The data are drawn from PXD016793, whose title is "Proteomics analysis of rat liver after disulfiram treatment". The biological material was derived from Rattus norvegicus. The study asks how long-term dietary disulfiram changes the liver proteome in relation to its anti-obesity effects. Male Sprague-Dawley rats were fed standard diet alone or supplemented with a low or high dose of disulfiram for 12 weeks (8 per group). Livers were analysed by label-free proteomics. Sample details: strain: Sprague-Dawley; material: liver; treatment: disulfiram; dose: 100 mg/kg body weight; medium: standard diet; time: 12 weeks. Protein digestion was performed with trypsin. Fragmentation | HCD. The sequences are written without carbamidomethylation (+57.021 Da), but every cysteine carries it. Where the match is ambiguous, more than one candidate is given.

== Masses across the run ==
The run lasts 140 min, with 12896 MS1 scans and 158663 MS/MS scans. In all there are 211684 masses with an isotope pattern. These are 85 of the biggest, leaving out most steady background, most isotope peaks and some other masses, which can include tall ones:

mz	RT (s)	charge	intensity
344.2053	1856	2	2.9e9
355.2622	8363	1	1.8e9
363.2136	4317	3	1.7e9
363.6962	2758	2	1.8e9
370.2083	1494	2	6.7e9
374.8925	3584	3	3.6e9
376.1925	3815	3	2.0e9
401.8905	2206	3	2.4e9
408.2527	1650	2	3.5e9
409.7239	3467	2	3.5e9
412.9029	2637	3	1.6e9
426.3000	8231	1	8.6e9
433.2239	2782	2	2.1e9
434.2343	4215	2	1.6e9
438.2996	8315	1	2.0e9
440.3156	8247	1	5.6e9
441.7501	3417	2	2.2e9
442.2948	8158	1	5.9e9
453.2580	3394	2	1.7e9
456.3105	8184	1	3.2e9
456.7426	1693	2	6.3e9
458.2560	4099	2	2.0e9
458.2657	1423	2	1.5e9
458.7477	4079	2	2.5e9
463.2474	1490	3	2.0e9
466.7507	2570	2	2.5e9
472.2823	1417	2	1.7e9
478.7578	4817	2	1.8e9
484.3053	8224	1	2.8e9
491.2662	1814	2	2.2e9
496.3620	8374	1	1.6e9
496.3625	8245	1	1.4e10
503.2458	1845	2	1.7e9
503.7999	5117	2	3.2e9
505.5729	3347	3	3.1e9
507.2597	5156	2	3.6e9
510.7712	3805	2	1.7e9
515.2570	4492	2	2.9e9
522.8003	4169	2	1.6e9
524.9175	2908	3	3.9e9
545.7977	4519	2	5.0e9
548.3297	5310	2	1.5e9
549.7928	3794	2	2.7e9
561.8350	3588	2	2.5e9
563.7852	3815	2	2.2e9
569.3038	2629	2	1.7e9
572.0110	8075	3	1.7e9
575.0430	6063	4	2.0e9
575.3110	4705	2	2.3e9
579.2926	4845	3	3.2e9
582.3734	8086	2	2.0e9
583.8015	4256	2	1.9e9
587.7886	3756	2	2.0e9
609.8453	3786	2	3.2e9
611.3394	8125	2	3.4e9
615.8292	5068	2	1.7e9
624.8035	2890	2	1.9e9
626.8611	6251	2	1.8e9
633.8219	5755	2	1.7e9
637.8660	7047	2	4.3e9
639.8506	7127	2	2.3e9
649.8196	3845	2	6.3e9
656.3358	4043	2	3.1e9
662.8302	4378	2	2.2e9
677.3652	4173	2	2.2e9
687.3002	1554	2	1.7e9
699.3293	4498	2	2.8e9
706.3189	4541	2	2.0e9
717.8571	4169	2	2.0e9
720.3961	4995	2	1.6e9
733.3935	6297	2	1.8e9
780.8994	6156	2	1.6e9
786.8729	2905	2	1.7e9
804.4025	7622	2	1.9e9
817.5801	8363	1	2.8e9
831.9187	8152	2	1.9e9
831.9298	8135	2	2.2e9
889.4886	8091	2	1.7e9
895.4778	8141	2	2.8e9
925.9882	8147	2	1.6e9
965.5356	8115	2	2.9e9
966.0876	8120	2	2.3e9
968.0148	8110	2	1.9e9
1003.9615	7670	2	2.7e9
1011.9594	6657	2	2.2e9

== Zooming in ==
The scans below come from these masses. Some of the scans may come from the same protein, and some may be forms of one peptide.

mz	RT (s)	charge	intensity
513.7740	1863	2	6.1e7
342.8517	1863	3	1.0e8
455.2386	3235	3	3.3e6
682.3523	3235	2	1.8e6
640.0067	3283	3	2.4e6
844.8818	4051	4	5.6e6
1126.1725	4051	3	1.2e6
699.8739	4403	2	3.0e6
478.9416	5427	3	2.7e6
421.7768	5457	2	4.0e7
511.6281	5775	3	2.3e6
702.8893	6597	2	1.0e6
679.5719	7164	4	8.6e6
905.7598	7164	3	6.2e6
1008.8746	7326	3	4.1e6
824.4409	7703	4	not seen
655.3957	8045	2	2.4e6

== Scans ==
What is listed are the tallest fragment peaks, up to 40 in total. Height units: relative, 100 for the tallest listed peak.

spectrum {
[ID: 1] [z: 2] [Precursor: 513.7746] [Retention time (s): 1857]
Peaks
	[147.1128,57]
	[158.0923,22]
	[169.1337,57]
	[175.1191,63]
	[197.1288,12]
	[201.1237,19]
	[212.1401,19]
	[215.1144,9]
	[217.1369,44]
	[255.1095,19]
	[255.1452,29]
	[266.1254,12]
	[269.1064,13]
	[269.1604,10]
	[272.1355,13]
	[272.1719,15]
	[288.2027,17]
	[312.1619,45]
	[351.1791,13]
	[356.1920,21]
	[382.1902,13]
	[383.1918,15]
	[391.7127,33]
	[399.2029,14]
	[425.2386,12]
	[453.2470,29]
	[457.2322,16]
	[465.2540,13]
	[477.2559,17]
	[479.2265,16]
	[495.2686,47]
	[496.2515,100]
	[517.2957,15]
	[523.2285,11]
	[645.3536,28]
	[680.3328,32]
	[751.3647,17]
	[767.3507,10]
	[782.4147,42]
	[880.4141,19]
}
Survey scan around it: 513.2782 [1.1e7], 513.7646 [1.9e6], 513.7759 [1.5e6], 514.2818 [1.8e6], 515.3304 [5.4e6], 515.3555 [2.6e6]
Marked peaks: 147.1128 is y1 +K; 517.2957 is y4 +EQL; 645.3536 is y5 +Q; 782.4147 is y6 +H; 391.7127 is y6++; 457.2322 is y7++ +M; 382.1902 is b3 +LMH; 767.3507 is b6 +QEQ; 217.1369 is a2; 523.2285 is int(HQEQ)
Call: LMHQEQLK, 99%
From: a variant or close relative of 3-hydroxyanthranilate 3,4-dioxygenase (Haao, P46953)

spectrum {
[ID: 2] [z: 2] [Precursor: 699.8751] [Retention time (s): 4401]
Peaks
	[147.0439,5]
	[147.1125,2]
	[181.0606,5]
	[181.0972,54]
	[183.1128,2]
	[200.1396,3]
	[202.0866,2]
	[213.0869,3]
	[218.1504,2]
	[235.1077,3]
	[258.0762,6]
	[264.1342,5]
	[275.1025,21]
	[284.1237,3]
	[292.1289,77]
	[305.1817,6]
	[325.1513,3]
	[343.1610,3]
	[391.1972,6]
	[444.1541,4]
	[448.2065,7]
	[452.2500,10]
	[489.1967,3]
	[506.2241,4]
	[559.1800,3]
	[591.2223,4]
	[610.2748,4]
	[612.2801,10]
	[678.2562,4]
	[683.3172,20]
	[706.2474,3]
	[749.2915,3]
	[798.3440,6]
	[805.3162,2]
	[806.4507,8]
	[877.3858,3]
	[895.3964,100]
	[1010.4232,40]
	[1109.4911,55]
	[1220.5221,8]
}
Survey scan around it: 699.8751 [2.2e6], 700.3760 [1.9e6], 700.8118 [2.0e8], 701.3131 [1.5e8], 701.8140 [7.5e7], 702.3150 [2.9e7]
Marked peaks: 806.4507 is y8; 235.1077 is b2 +SF
Call: SFVASTPAPTPAPR, 55%
From: Phosphatase and actin regulator 4 (Phactr4, A0A8I6AQY6), if the peptide is right
Likely interfering peptide: YQVDPDACFSAK (2+, m/z 700.81): 147.1125 is y1; 218.1504 is y2; 292.1289 is b2; 305.1817 is y3; 391.1972 is b3; 452.2500 is y4; 506.2241 is b4; 612.2801 is y5; 683.3172 is y6; 798.3440 is y7; 895.3964 is y8; 1010.4232 is y9; 1109.4911 is y10

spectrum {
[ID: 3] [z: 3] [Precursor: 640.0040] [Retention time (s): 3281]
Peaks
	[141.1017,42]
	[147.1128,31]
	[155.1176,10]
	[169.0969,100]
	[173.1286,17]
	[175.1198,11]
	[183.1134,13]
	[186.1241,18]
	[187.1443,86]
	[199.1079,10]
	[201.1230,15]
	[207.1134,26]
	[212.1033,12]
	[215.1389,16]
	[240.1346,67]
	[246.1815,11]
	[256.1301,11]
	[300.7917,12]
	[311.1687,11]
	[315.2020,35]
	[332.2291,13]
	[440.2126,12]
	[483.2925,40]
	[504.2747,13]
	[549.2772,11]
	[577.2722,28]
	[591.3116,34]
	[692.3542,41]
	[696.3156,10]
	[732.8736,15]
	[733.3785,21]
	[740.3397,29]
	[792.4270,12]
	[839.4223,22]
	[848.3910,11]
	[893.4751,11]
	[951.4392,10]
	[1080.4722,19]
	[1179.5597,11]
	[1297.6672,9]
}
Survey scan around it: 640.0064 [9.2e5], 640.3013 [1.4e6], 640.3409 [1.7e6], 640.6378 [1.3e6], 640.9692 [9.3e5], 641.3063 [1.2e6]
Marked peaks: 147.1128 is y1 +K; 315.2020 is y3 +PA; 483.2925 is y5 +PA; 792.4270 is y8 +ATH; 893.4751 is y9 +T; 732.8736 is y15++; 215.1389 is b2 +TL; 201.1230 is y2-NH3; 187.1443 is a2; 240.1346 is int(PAA); 256.1301 is int(PAS); 311.1687 is int(AAPA); 733.3785 is y15++ 13C
Call: TLPAAPASTNTTATHPAPAK, 90%
From: Phosphatase and actin regulator 4 (Phactr4, A0A8I6AQY6)

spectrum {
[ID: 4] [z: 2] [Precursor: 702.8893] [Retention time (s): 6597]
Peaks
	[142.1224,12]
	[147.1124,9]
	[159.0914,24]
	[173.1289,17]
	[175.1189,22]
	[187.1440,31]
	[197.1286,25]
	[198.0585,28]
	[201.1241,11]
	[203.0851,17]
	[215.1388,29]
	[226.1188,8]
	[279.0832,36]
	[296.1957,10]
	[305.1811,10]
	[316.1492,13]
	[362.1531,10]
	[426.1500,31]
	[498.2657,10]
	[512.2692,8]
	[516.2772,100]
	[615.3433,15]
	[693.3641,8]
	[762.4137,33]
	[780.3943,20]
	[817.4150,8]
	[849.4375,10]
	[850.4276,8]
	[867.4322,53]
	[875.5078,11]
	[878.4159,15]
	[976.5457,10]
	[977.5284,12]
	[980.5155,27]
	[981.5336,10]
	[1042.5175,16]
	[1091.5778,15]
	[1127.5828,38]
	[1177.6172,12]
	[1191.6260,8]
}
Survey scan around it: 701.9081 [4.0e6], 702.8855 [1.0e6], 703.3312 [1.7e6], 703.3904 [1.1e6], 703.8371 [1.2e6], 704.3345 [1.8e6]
Marked peaks: 147.1124 is y1 +K; 305.1811 is y3 +TG; 516.2772 is y5 +PN; 615.3433 is y6 +V; 762.4137 is y7 +F; 976.5457 is y9 +TI; 1091.5778 is y10 +D; 215.1388 is b2 +LT; 498.2657 is y5-H2O; 197.1286 is b2-H2O; 296.1957 is b3-H2O; 512.2692 is b5-H2O; 187.1440 is a2; 316.1492 is int(TVD)
Call: LTVDTIFVPNTGK, 99%
From: Non-selective voltage-gated ion channel VDAC3 (Vdac3, Q9R1Z0)

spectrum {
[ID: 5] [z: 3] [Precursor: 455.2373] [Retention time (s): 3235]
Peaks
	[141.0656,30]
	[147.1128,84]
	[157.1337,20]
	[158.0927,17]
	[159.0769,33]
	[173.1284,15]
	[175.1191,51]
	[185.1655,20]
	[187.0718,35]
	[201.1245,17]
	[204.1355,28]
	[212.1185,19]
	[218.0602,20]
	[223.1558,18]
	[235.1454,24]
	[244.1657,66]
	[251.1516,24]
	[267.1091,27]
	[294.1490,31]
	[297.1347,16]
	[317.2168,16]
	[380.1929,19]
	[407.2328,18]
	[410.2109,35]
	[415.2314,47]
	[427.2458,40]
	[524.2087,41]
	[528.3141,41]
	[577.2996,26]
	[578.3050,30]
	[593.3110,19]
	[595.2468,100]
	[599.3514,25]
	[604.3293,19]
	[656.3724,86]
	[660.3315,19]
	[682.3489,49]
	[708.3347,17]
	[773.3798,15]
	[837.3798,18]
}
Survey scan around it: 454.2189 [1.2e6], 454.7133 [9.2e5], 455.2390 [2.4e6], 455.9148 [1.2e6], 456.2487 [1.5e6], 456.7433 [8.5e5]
Marked peaks: 147.1128 is y1 +K; 244.1657 is y2 +P; 415.2314 is y4 +GN; 528.3141 is y5 +I; 599.3514 is y6 +A; 656.3724 is y7 +G; 267.1091 is b2 +HE; 524.2087 is b5 +AGE; 595.2468 is b6 +A; 708.3347 is b7 +L; 682.3489 is precursor++; 159.0769 is int(GE-CO); 187.0718 is int(GE)
Call: HEAGEALGAIGNPK, 99%
From: Deoxyhypusine hydroxylase (Dohh, Q5PPJ4)

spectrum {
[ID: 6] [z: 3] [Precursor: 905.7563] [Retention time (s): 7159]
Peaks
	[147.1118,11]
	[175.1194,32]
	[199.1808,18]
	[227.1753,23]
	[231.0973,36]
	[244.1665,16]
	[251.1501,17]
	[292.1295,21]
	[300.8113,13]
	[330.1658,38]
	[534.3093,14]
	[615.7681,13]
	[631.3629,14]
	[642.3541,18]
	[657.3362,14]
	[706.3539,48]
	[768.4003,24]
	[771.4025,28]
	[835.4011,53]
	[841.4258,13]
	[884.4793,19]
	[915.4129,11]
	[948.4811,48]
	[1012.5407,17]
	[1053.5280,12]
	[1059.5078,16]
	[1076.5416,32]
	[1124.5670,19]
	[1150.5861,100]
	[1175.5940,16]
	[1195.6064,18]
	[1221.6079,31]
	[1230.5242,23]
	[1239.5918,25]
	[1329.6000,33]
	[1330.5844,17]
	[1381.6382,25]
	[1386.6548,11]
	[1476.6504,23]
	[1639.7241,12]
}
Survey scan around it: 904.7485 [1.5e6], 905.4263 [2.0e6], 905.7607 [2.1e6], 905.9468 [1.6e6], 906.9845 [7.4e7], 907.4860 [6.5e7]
Marked peaks: 175.1194 is y1 +R; 534.3093 is y4 +M(ox)VL; 706.3539 is y6 +GD; 835.4011 is y7 +E; 948.4811 is y8 +L; 1076.5416 is y9 +Q; 1239.5918 is y10 +Y; 1386.6548 is y11 +F; 657.3362 is b5; 915.4129 is b7 +EE; 1230.5242 is b10 +GEE; 615.7681 is b10++; 1329.6000 is b11 +V; 1476.6504 is b12 +F; 1639.7241 is b13 +Y; 642.3541 is y6-CH4SO; 771.4025 is y7-CH4SO; 884.4793 is y8-CH4SO; 1012.5407 is y9-CH4SO; 1059.5078 is y9-NH3; 1221.6079 is y10-H2O; 251.1501 is int(HI); 292.1295 is int(YQ)
Call: KDYHIEEGEEVFYQLEGDM(ox)VLR, 99%
From: 3-hydroxyanthranilate 3,4-dioxygenase (Haao, P46953)

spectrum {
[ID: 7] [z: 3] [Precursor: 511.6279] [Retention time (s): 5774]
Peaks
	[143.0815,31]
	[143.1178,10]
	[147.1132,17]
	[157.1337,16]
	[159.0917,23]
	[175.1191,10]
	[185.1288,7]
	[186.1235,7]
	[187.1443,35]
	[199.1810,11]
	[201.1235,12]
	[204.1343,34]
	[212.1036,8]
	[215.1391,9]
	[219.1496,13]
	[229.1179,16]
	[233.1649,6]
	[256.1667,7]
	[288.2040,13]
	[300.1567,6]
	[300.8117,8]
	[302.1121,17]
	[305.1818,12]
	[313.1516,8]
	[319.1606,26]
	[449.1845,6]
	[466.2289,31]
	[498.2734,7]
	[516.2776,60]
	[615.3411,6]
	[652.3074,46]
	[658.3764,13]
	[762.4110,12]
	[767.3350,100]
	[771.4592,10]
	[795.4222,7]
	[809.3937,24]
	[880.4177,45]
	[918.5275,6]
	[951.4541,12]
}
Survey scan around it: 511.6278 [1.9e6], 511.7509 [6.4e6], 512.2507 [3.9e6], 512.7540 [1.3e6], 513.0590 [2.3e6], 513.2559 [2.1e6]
Against scan 4, this peptide measures about 128.10 Da heavier. Recurring here: that scan's y1, y3, y5, y6 and y7.
Marked peaks: 147.1132 is y1 +K; 204.1343 is y2 +G; 305.1818 is y3 +T; 516.2776 is y5 +PN; 615.3411 is y6 +V; 762.4110 is y7 +F; 658.3764 is b6; 771.4592 is b7 +I; 918.5275 is b8 +F; 186.1235 is y2-H2O; 313.1516 is int(PNT)
Call: KLTVDTIFVPNTGK, 99%
From: Non-selective voltage-gated ion channel VDAC3 (Vdac3, Q9R1Z0)

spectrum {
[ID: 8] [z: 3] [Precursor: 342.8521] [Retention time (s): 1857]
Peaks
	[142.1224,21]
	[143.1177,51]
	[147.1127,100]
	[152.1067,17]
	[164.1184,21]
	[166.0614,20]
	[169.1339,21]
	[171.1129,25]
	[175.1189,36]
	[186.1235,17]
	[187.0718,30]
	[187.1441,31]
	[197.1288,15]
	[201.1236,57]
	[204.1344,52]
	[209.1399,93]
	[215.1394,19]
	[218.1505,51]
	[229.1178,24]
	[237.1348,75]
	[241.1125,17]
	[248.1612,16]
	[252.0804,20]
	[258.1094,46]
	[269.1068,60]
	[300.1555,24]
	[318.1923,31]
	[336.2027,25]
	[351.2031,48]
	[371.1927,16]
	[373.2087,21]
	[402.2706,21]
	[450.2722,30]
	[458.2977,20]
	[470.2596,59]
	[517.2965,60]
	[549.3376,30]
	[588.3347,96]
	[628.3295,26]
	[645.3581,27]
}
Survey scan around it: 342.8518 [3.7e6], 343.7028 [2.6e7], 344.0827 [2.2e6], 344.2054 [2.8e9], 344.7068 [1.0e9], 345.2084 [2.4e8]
The same neutral mass as scan 1, in a different charge state and at about the same time. Shared peaks include that scan's y1, y4 and y5.
Marked peaks: 147.1127 is y1 +K; 517.2965 is y4 +EQL; 645.3581 is y5 +Q; 628.3295 is y5-NH3
Call: LMHQEQLK, 90%
From: a variant or close relative of 3-hydroxyanthranilate 3,4-dioxygenase (Haao, P46953)

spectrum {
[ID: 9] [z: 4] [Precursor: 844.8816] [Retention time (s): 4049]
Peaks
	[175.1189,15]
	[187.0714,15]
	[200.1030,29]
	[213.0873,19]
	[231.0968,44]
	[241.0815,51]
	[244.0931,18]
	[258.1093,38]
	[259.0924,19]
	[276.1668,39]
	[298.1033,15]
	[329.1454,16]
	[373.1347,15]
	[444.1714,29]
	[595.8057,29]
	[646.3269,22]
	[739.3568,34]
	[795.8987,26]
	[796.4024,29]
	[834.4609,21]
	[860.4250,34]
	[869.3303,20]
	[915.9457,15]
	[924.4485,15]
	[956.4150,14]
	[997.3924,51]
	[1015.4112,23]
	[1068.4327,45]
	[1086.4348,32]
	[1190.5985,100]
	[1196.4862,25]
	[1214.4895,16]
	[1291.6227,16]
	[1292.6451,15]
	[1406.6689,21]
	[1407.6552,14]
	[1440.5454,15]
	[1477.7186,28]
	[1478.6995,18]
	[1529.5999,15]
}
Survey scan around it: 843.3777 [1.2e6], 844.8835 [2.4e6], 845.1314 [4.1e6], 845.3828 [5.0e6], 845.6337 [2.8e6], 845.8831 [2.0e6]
Marked peaks: 175.1189 is y1 +R; 276.1668 is y2 +T; 834.4609 is y7; 1190.5985 is y11; 595.8057 is y11++; 646.3269 is y12++ +T; 1406.6689 is y13 +D; 1477.7186 is y14 +A; 739.3568 is y14++; 795.8987 is y15++ +I; 860.4250 is y16++ +E; 924.4485 is y17++ +Q; 259.0924 is b2 +EE; 373.1347 is b4 +GG; 444.1714 is b8++; 1015.4112 is b9 +Q; 1086.4348 is b10 +A; 1214.4895 is b11 +Q; 1529.5999 is b14 +EDA; 915.9457 is y17-NH3++; 241.0815 is b2-H2O; 298.1033 is b3-H2O; 869.3303 is b8-H2O; 997.3924 is b9-H2O; 1068.4327 is b10-H2O; 1196.4862 is b11-H2O; 1440.5454 is b13-H2O; 231.0968 is a2; 187.0714 is int(EG); 200.1030 is int(QA); 244.0931 is int(EN); 258.1093 is int(QE); 329.1454 is int(AQE); 796.4024 is y15++ 13C
Call: EEGGENRDQAQEDAQEIADTPSGDKTSLETR, 99%
From: Annexin (Anxa6, A0A8I5ZMD4)

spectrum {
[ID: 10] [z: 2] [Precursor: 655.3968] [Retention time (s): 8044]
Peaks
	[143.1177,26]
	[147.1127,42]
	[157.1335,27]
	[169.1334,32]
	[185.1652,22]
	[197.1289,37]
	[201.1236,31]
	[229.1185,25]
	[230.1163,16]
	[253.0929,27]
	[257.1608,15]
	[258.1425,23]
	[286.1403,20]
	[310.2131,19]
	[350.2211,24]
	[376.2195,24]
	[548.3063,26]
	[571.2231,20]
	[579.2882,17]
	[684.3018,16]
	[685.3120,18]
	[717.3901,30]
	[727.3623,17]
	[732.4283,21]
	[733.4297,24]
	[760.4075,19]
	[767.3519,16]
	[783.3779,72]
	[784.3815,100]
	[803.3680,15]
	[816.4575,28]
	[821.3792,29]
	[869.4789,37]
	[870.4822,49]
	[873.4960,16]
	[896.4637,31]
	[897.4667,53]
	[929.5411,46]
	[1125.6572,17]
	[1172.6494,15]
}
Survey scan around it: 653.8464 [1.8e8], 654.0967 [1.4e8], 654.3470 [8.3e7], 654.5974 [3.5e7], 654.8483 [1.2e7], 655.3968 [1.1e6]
Marked peaks: 717.3901 is y6; 816.4575 is y7 +V; 929.5411 is y8 +L; 1125.6572 is y10 +PV; 157.1335 is a2
Call: AIPVLVSVLQDR, 90%
From: Deoxyhypusine hydroxylase (Dohh, Q5PPJ4)

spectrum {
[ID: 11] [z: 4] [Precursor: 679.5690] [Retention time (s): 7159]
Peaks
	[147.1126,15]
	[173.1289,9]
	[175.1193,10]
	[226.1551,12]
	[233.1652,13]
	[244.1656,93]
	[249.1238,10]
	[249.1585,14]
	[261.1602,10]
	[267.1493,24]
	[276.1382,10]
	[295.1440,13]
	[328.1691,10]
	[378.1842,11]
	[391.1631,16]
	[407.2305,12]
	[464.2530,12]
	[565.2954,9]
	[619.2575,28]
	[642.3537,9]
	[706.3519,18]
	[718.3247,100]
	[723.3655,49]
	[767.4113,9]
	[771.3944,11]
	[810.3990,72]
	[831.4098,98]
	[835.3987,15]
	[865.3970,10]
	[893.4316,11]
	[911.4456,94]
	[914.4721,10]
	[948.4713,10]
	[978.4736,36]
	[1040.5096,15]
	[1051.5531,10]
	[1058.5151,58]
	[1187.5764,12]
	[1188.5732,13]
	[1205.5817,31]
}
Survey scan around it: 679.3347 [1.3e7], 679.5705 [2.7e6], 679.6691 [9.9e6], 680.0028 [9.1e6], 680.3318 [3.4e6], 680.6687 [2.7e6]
Same neutral mass as scan 6, at another charge and at about the same time. Recurring here: scan 6's y1, y6, y7 and y8.
Marked peaks: 175.1193 is y1 +R; 706.3519 is y6; 835.3987 is y7 +E; 948.4713 is y8 +L; 642.3537 is y6-CH4SO; 771.3944 is y7-CH4SO; 1058.5151 is y9-H2O
Call: KDYHIEEGEEVFYQLEGDM(ox)VLR, 60%
From: 3-hydroxyanthranilate 3,4-dioxygenase (Haao, P46953), if the peptide is right
Likely interfering peptide: M(ox)KDPMVIFFTSGTTGYPK (3+, m/z 679.33): 147.1126 is y1; 244.1656 is y2; 276.1382 is b2; 391.1631 is b3; 407.2305 is y3; 464.2530 is y4; 565.2954 is y5; 619.2575 is b5; 718.3247 is b6; 723.3655 is y7; 810.3990 is y8; 831.4098 is b7; 911.4456 is y9; 978.4736 is b8; 1205.5817 is y11

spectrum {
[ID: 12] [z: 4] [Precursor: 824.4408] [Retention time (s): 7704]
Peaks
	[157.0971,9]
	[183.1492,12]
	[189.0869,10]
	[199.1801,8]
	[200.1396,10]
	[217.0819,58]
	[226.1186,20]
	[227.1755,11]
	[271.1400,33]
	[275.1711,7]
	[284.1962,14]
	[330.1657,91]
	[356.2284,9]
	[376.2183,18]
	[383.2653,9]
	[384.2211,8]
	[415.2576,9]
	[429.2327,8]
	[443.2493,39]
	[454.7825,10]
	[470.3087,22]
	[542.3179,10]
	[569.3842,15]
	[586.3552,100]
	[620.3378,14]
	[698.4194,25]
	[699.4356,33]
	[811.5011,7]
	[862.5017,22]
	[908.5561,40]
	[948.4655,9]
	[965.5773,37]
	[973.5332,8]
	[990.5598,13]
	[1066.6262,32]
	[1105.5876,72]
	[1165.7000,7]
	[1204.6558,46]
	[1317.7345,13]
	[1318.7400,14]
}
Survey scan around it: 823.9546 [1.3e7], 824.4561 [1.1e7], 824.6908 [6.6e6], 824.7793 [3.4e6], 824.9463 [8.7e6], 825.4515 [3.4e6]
Marked peaks: 470.3087 is y4; 698.4194 is y6 +EV; 811.5011 is y7 +I; 908.5561 is y8 +P; 454.7825 is y8++; 965.5773 is y9 +G; 1066.6262 is y10 +T; 1165.7000 is y11 +V; 157.0971 is b2 +GV; 271.1400 is b3 +N; 384.2211 is b4 +I; 356.2284 is y3-NH3
Call: GVNIGGAGSYIYEKPPTEAPQVTGPIEVPVVR, 90%
From: Cysteine-rich protein 2 (Crip2, P36201)

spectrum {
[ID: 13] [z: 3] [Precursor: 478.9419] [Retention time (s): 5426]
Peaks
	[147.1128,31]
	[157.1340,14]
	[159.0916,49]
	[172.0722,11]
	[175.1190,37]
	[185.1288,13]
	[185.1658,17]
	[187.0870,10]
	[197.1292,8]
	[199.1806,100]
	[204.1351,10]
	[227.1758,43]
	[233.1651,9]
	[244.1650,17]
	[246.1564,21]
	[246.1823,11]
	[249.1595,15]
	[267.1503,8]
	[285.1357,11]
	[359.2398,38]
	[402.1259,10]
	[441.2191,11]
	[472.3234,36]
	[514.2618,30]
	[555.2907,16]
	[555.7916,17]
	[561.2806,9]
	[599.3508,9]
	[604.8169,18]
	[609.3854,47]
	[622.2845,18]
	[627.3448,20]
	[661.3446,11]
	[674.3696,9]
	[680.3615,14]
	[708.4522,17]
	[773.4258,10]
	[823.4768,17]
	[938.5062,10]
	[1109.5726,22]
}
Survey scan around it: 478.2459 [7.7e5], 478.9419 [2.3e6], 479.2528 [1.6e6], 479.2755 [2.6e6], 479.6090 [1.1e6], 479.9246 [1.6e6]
Marked peaks: 175.1190 is y1 +R; 246.1564 is y2 +A; 359.2398 is y3 +I; 472.3234 is y4 +I; 609.3854 is y5 +H; 708.4522 is y6 +V; 823.4768 is y7 +D; 938.5062 is y8 +D; 1109.5726 is y10 +GN; 555.2907 is y10++; 604.8169 is y11++ +V; 227.1758 is b2 +LL; 199.1806 is a2; 157.1340 is int(IA-CO); 172.0722 is int(GN); 185.1288 is int(IA); 402.1259 is int(GNDD); 555.7916 is y10++ 13C
Call: LLVGNDDVHIIAR, 99%
From: E3 ubiquitin-protein ligase HUWE1 (Huwe1, P51593)

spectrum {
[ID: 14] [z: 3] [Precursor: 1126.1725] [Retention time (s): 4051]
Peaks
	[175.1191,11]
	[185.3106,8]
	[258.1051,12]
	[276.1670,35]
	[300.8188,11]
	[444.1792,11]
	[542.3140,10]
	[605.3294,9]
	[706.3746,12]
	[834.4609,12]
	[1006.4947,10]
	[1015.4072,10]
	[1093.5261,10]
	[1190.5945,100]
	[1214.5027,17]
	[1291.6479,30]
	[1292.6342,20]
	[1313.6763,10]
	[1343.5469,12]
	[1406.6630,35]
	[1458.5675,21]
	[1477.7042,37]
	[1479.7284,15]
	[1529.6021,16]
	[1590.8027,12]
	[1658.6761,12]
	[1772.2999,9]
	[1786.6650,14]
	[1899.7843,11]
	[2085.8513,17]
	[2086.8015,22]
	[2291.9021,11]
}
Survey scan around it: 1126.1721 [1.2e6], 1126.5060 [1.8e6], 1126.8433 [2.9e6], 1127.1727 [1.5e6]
Same neutral mass as scan 9, in a different charge state and at about the same time. Shared peaks include that scan's b11, b14, y1, y2, y7, y11, y13 and y14.
Marked peaks: 175.1191 is y1 +R; 276.1670 is y2 +T; 605.3294 is y5 +SLE; 706.3746 is y6 +T; 834.4609 is y7 +K; 1190.5945 is y11; 1291.6479 is y12 +T; 1406.6630 is y13 +D; 1477.7042 is y14 +A; 1590.8027 is y15 +I; 444.1792 is b8++; 1015.4072 is b9 +Q; 1214.5027 is b11 +AQ; 1343.5469 is b12 +E; 1458.5675 is b13 +D; 1529.6021 is b14 +A; 1899.7843 is b17 +QEI; 2085.8513 is b19 +AD
Call: EEGGENRDQAQEDAQEIADTPSGDKTSLETR, 99%
From: Annexin (Anxa6, A0A8I5ZMD4)

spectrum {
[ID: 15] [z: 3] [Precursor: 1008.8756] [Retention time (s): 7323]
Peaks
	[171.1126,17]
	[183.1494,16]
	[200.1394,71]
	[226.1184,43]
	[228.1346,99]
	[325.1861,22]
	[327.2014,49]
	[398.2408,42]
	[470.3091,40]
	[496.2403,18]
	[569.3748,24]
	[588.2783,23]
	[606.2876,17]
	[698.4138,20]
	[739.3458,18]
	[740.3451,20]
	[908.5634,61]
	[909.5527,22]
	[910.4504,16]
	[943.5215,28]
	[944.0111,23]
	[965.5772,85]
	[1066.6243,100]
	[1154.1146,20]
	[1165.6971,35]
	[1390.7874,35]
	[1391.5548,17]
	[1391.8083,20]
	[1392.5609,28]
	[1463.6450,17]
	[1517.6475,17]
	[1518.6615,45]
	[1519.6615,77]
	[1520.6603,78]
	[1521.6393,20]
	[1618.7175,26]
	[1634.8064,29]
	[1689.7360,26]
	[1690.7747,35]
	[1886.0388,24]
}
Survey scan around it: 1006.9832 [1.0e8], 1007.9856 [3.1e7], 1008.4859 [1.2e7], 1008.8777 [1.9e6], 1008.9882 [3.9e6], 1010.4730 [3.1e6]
Compared with scan 12, this peptide measures about 270.13 Da lighter. Shared peaks include scan 12's y4, y6, y8, y9, y10 and y11.
Marked peaks: 470.3091 is y4; 569.3748 is y5 +V; 698.4138 is y6 +E; 908.5634 is y8 +PI; 965.5772 is y9 +G; 1066.6243 is y10 +T; 1165.6971 is y11 +V; 1886.0388 is y18; 943.5215 is y18++; 171.1126 is b2 +IG; 228.1346 is b3 +G; 606.2876 is b7; 1634.8064 is b16; 588.2783 is b7-H2O; 200.1394 is a3; 226.1184 is int(PQ); 325.1861 is int(PQV); 496.2403 is int(PPTEA)
Call: IGGAGSYIYEKPPTEAPQVTGPIEVPVVR, 90%
From: Cysteine-rich protein 2 (Crip2, P36201)

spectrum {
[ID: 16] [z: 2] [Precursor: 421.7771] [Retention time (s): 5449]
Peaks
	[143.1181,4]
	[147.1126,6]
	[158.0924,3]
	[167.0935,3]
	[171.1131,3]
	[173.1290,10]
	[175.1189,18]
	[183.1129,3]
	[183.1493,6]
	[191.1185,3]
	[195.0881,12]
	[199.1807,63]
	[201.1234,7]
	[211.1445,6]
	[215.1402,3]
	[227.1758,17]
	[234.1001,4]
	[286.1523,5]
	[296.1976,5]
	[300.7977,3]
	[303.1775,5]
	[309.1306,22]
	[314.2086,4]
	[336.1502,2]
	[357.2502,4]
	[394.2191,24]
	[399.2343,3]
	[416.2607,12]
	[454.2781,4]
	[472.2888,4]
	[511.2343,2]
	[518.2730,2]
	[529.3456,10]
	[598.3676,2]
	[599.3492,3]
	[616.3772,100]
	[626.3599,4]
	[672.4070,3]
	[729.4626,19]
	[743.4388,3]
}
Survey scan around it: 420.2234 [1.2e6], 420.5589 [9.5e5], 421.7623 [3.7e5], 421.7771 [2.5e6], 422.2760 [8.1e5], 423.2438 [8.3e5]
Marked peaks: 175.1189 is y1 +R; 303.1775 is y2 +Q; 416.2607 is y3 +L; 529.3456 is y4 +L; 616.3772 is y5 +S; 729.4626 is y6 +L; 227.1758 is b2 +LL; 314.2086 is b3 +S; 158.0924 is y1-NH3; 286.1523 is y2-NH3; 399.2343 is y3-NH3; 598.3676 is y5-H2O; 599.3492 is y5-NH3; 296.1976 is b3-H2O; 199.1807 is a2; 173.1290 is int(LS-CO); 183.1129 is int(LS-H2O); 201.1234 is int(LS)
Call: LLSLLQR, 65% / LLSILQR, 30%
From: E3 ubiquitin-protein ligase HUWE1 (Huwe1, P51593) (or a close relative)

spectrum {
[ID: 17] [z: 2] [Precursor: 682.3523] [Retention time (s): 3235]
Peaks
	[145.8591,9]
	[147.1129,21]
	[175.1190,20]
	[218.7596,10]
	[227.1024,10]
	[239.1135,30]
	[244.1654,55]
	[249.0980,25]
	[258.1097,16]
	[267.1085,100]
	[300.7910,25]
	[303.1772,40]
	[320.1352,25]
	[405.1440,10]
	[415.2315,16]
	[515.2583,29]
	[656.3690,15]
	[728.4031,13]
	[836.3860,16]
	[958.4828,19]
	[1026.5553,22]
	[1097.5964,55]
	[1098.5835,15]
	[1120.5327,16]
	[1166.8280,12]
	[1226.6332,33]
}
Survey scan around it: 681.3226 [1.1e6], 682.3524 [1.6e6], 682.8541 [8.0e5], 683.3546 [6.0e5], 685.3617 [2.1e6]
The same neutral mass as scan 5, at another charge and at about the same time. Recurring here: that scan's b2, y1, y2, y4 and y7.
Marked peaks: 147.1129 is y1 +K; 244.1654 is y2 +P; 415.2315 is y4 +GN; 656.3690 is y7 +GAI; 1026.5553 is y11; 1097.5964 is y12 +A; 1226.6332 is y13 +E; 267.1085 is b2 +HE; 836.3860 is b9; 1120.5327 is b12 +IGN; 249.0980 is b2-H2O; 320.1352 is b3-H2O; 239.1135 is a2; 258.1097 is int(EAG)
Call: HEAGEALGAIGNPK, 99%
From: Deoxyhypusine hydroxylase (Dohh, Q5PPJ4)

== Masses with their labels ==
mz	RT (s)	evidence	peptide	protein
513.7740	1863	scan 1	LMHQEQLK	a variant or close relative of Haao
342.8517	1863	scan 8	LMHQEQLK	a variant or close relative of Haao
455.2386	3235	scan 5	HEAGEALGAIGNPK	Dohh
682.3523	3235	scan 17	HEAGEALGAIGNPK	Dohh
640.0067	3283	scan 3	TLPAAPASTNTTATHPAPAK	Phactr4
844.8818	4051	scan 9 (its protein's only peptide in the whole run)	EEGGENRDQAQEDAQEIADTPSGDKTSLETR	Anxa6 (rests on one peptide)
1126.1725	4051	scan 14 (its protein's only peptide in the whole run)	EEGGENRDQAQEDAQEIADTPSGDKTSLETR	Anxa6 (rests on one peptide)
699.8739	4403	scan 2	SFVASTPAPTPAPR (uncertain)	Phactr4, if the peptide is right
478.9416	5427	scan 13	LLVGNDDVHIIAR	Huwe1
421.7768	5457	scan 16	LLSLLQR (I or L uncertain)	Huwe1 (or a close relative)
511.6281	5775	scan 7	KLTVDTIFVPNTGK	Vdac3
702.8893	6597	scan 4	LTVDTIFVPNTGK	Vdac3
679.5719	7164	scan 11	KDYHIEEGEEVFYQLEGDM(ox)VLR (uncertain)	Haao, if the peptide is right
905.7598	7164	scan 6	KDYHIEEGEEVFYQLEGDM(ox)VLR	Haao
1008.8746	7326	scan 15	IGGAGSYIYEKPPTEAPQVTGPIEVPVVR	Crip2
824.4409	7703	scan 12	GVNIGGAGSYIYEKPPTEAPQVTGPIEVPVVR	Crip2
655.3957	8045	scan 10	AIPVLVSVLQDR	Dohh

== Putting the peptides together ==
- Scans 1, 6 and 8: 2 peptides of 3-hydroxyanthranilate 3,4-dioxygenase (Haao, P46953) or of its close relatives. Scan 11 may belong here too.
- Scans 4 and 7: 2 peptides of Non-selective voltage-gated ion channel VDAC3 (Vdac3, Q9R1Z0). These scans cover residues 96-109 of its 283 residues.
- Scans 5, 10 and 17: 2 peptides of Deoxyhypusine hydroxylase (Dohh, Q5PPJ4). These scans cover residues 70-81 and 89-102 of its 302 residues.
- Scans 12 and 15: 2 peptides of Cysteine-rich protein 2 (Crip2, P36201). These scans cover residues 66-97 of its 208 residues.
- Scans 13 and 16: 2 peptides of E3 ubiquitin-protein ligase HUWE1 (Huwe1, P51593). These scans cover residues 2683-2695 and 3303-3309 of its 4454 residues. 1 of the peptides could also come from a close relative.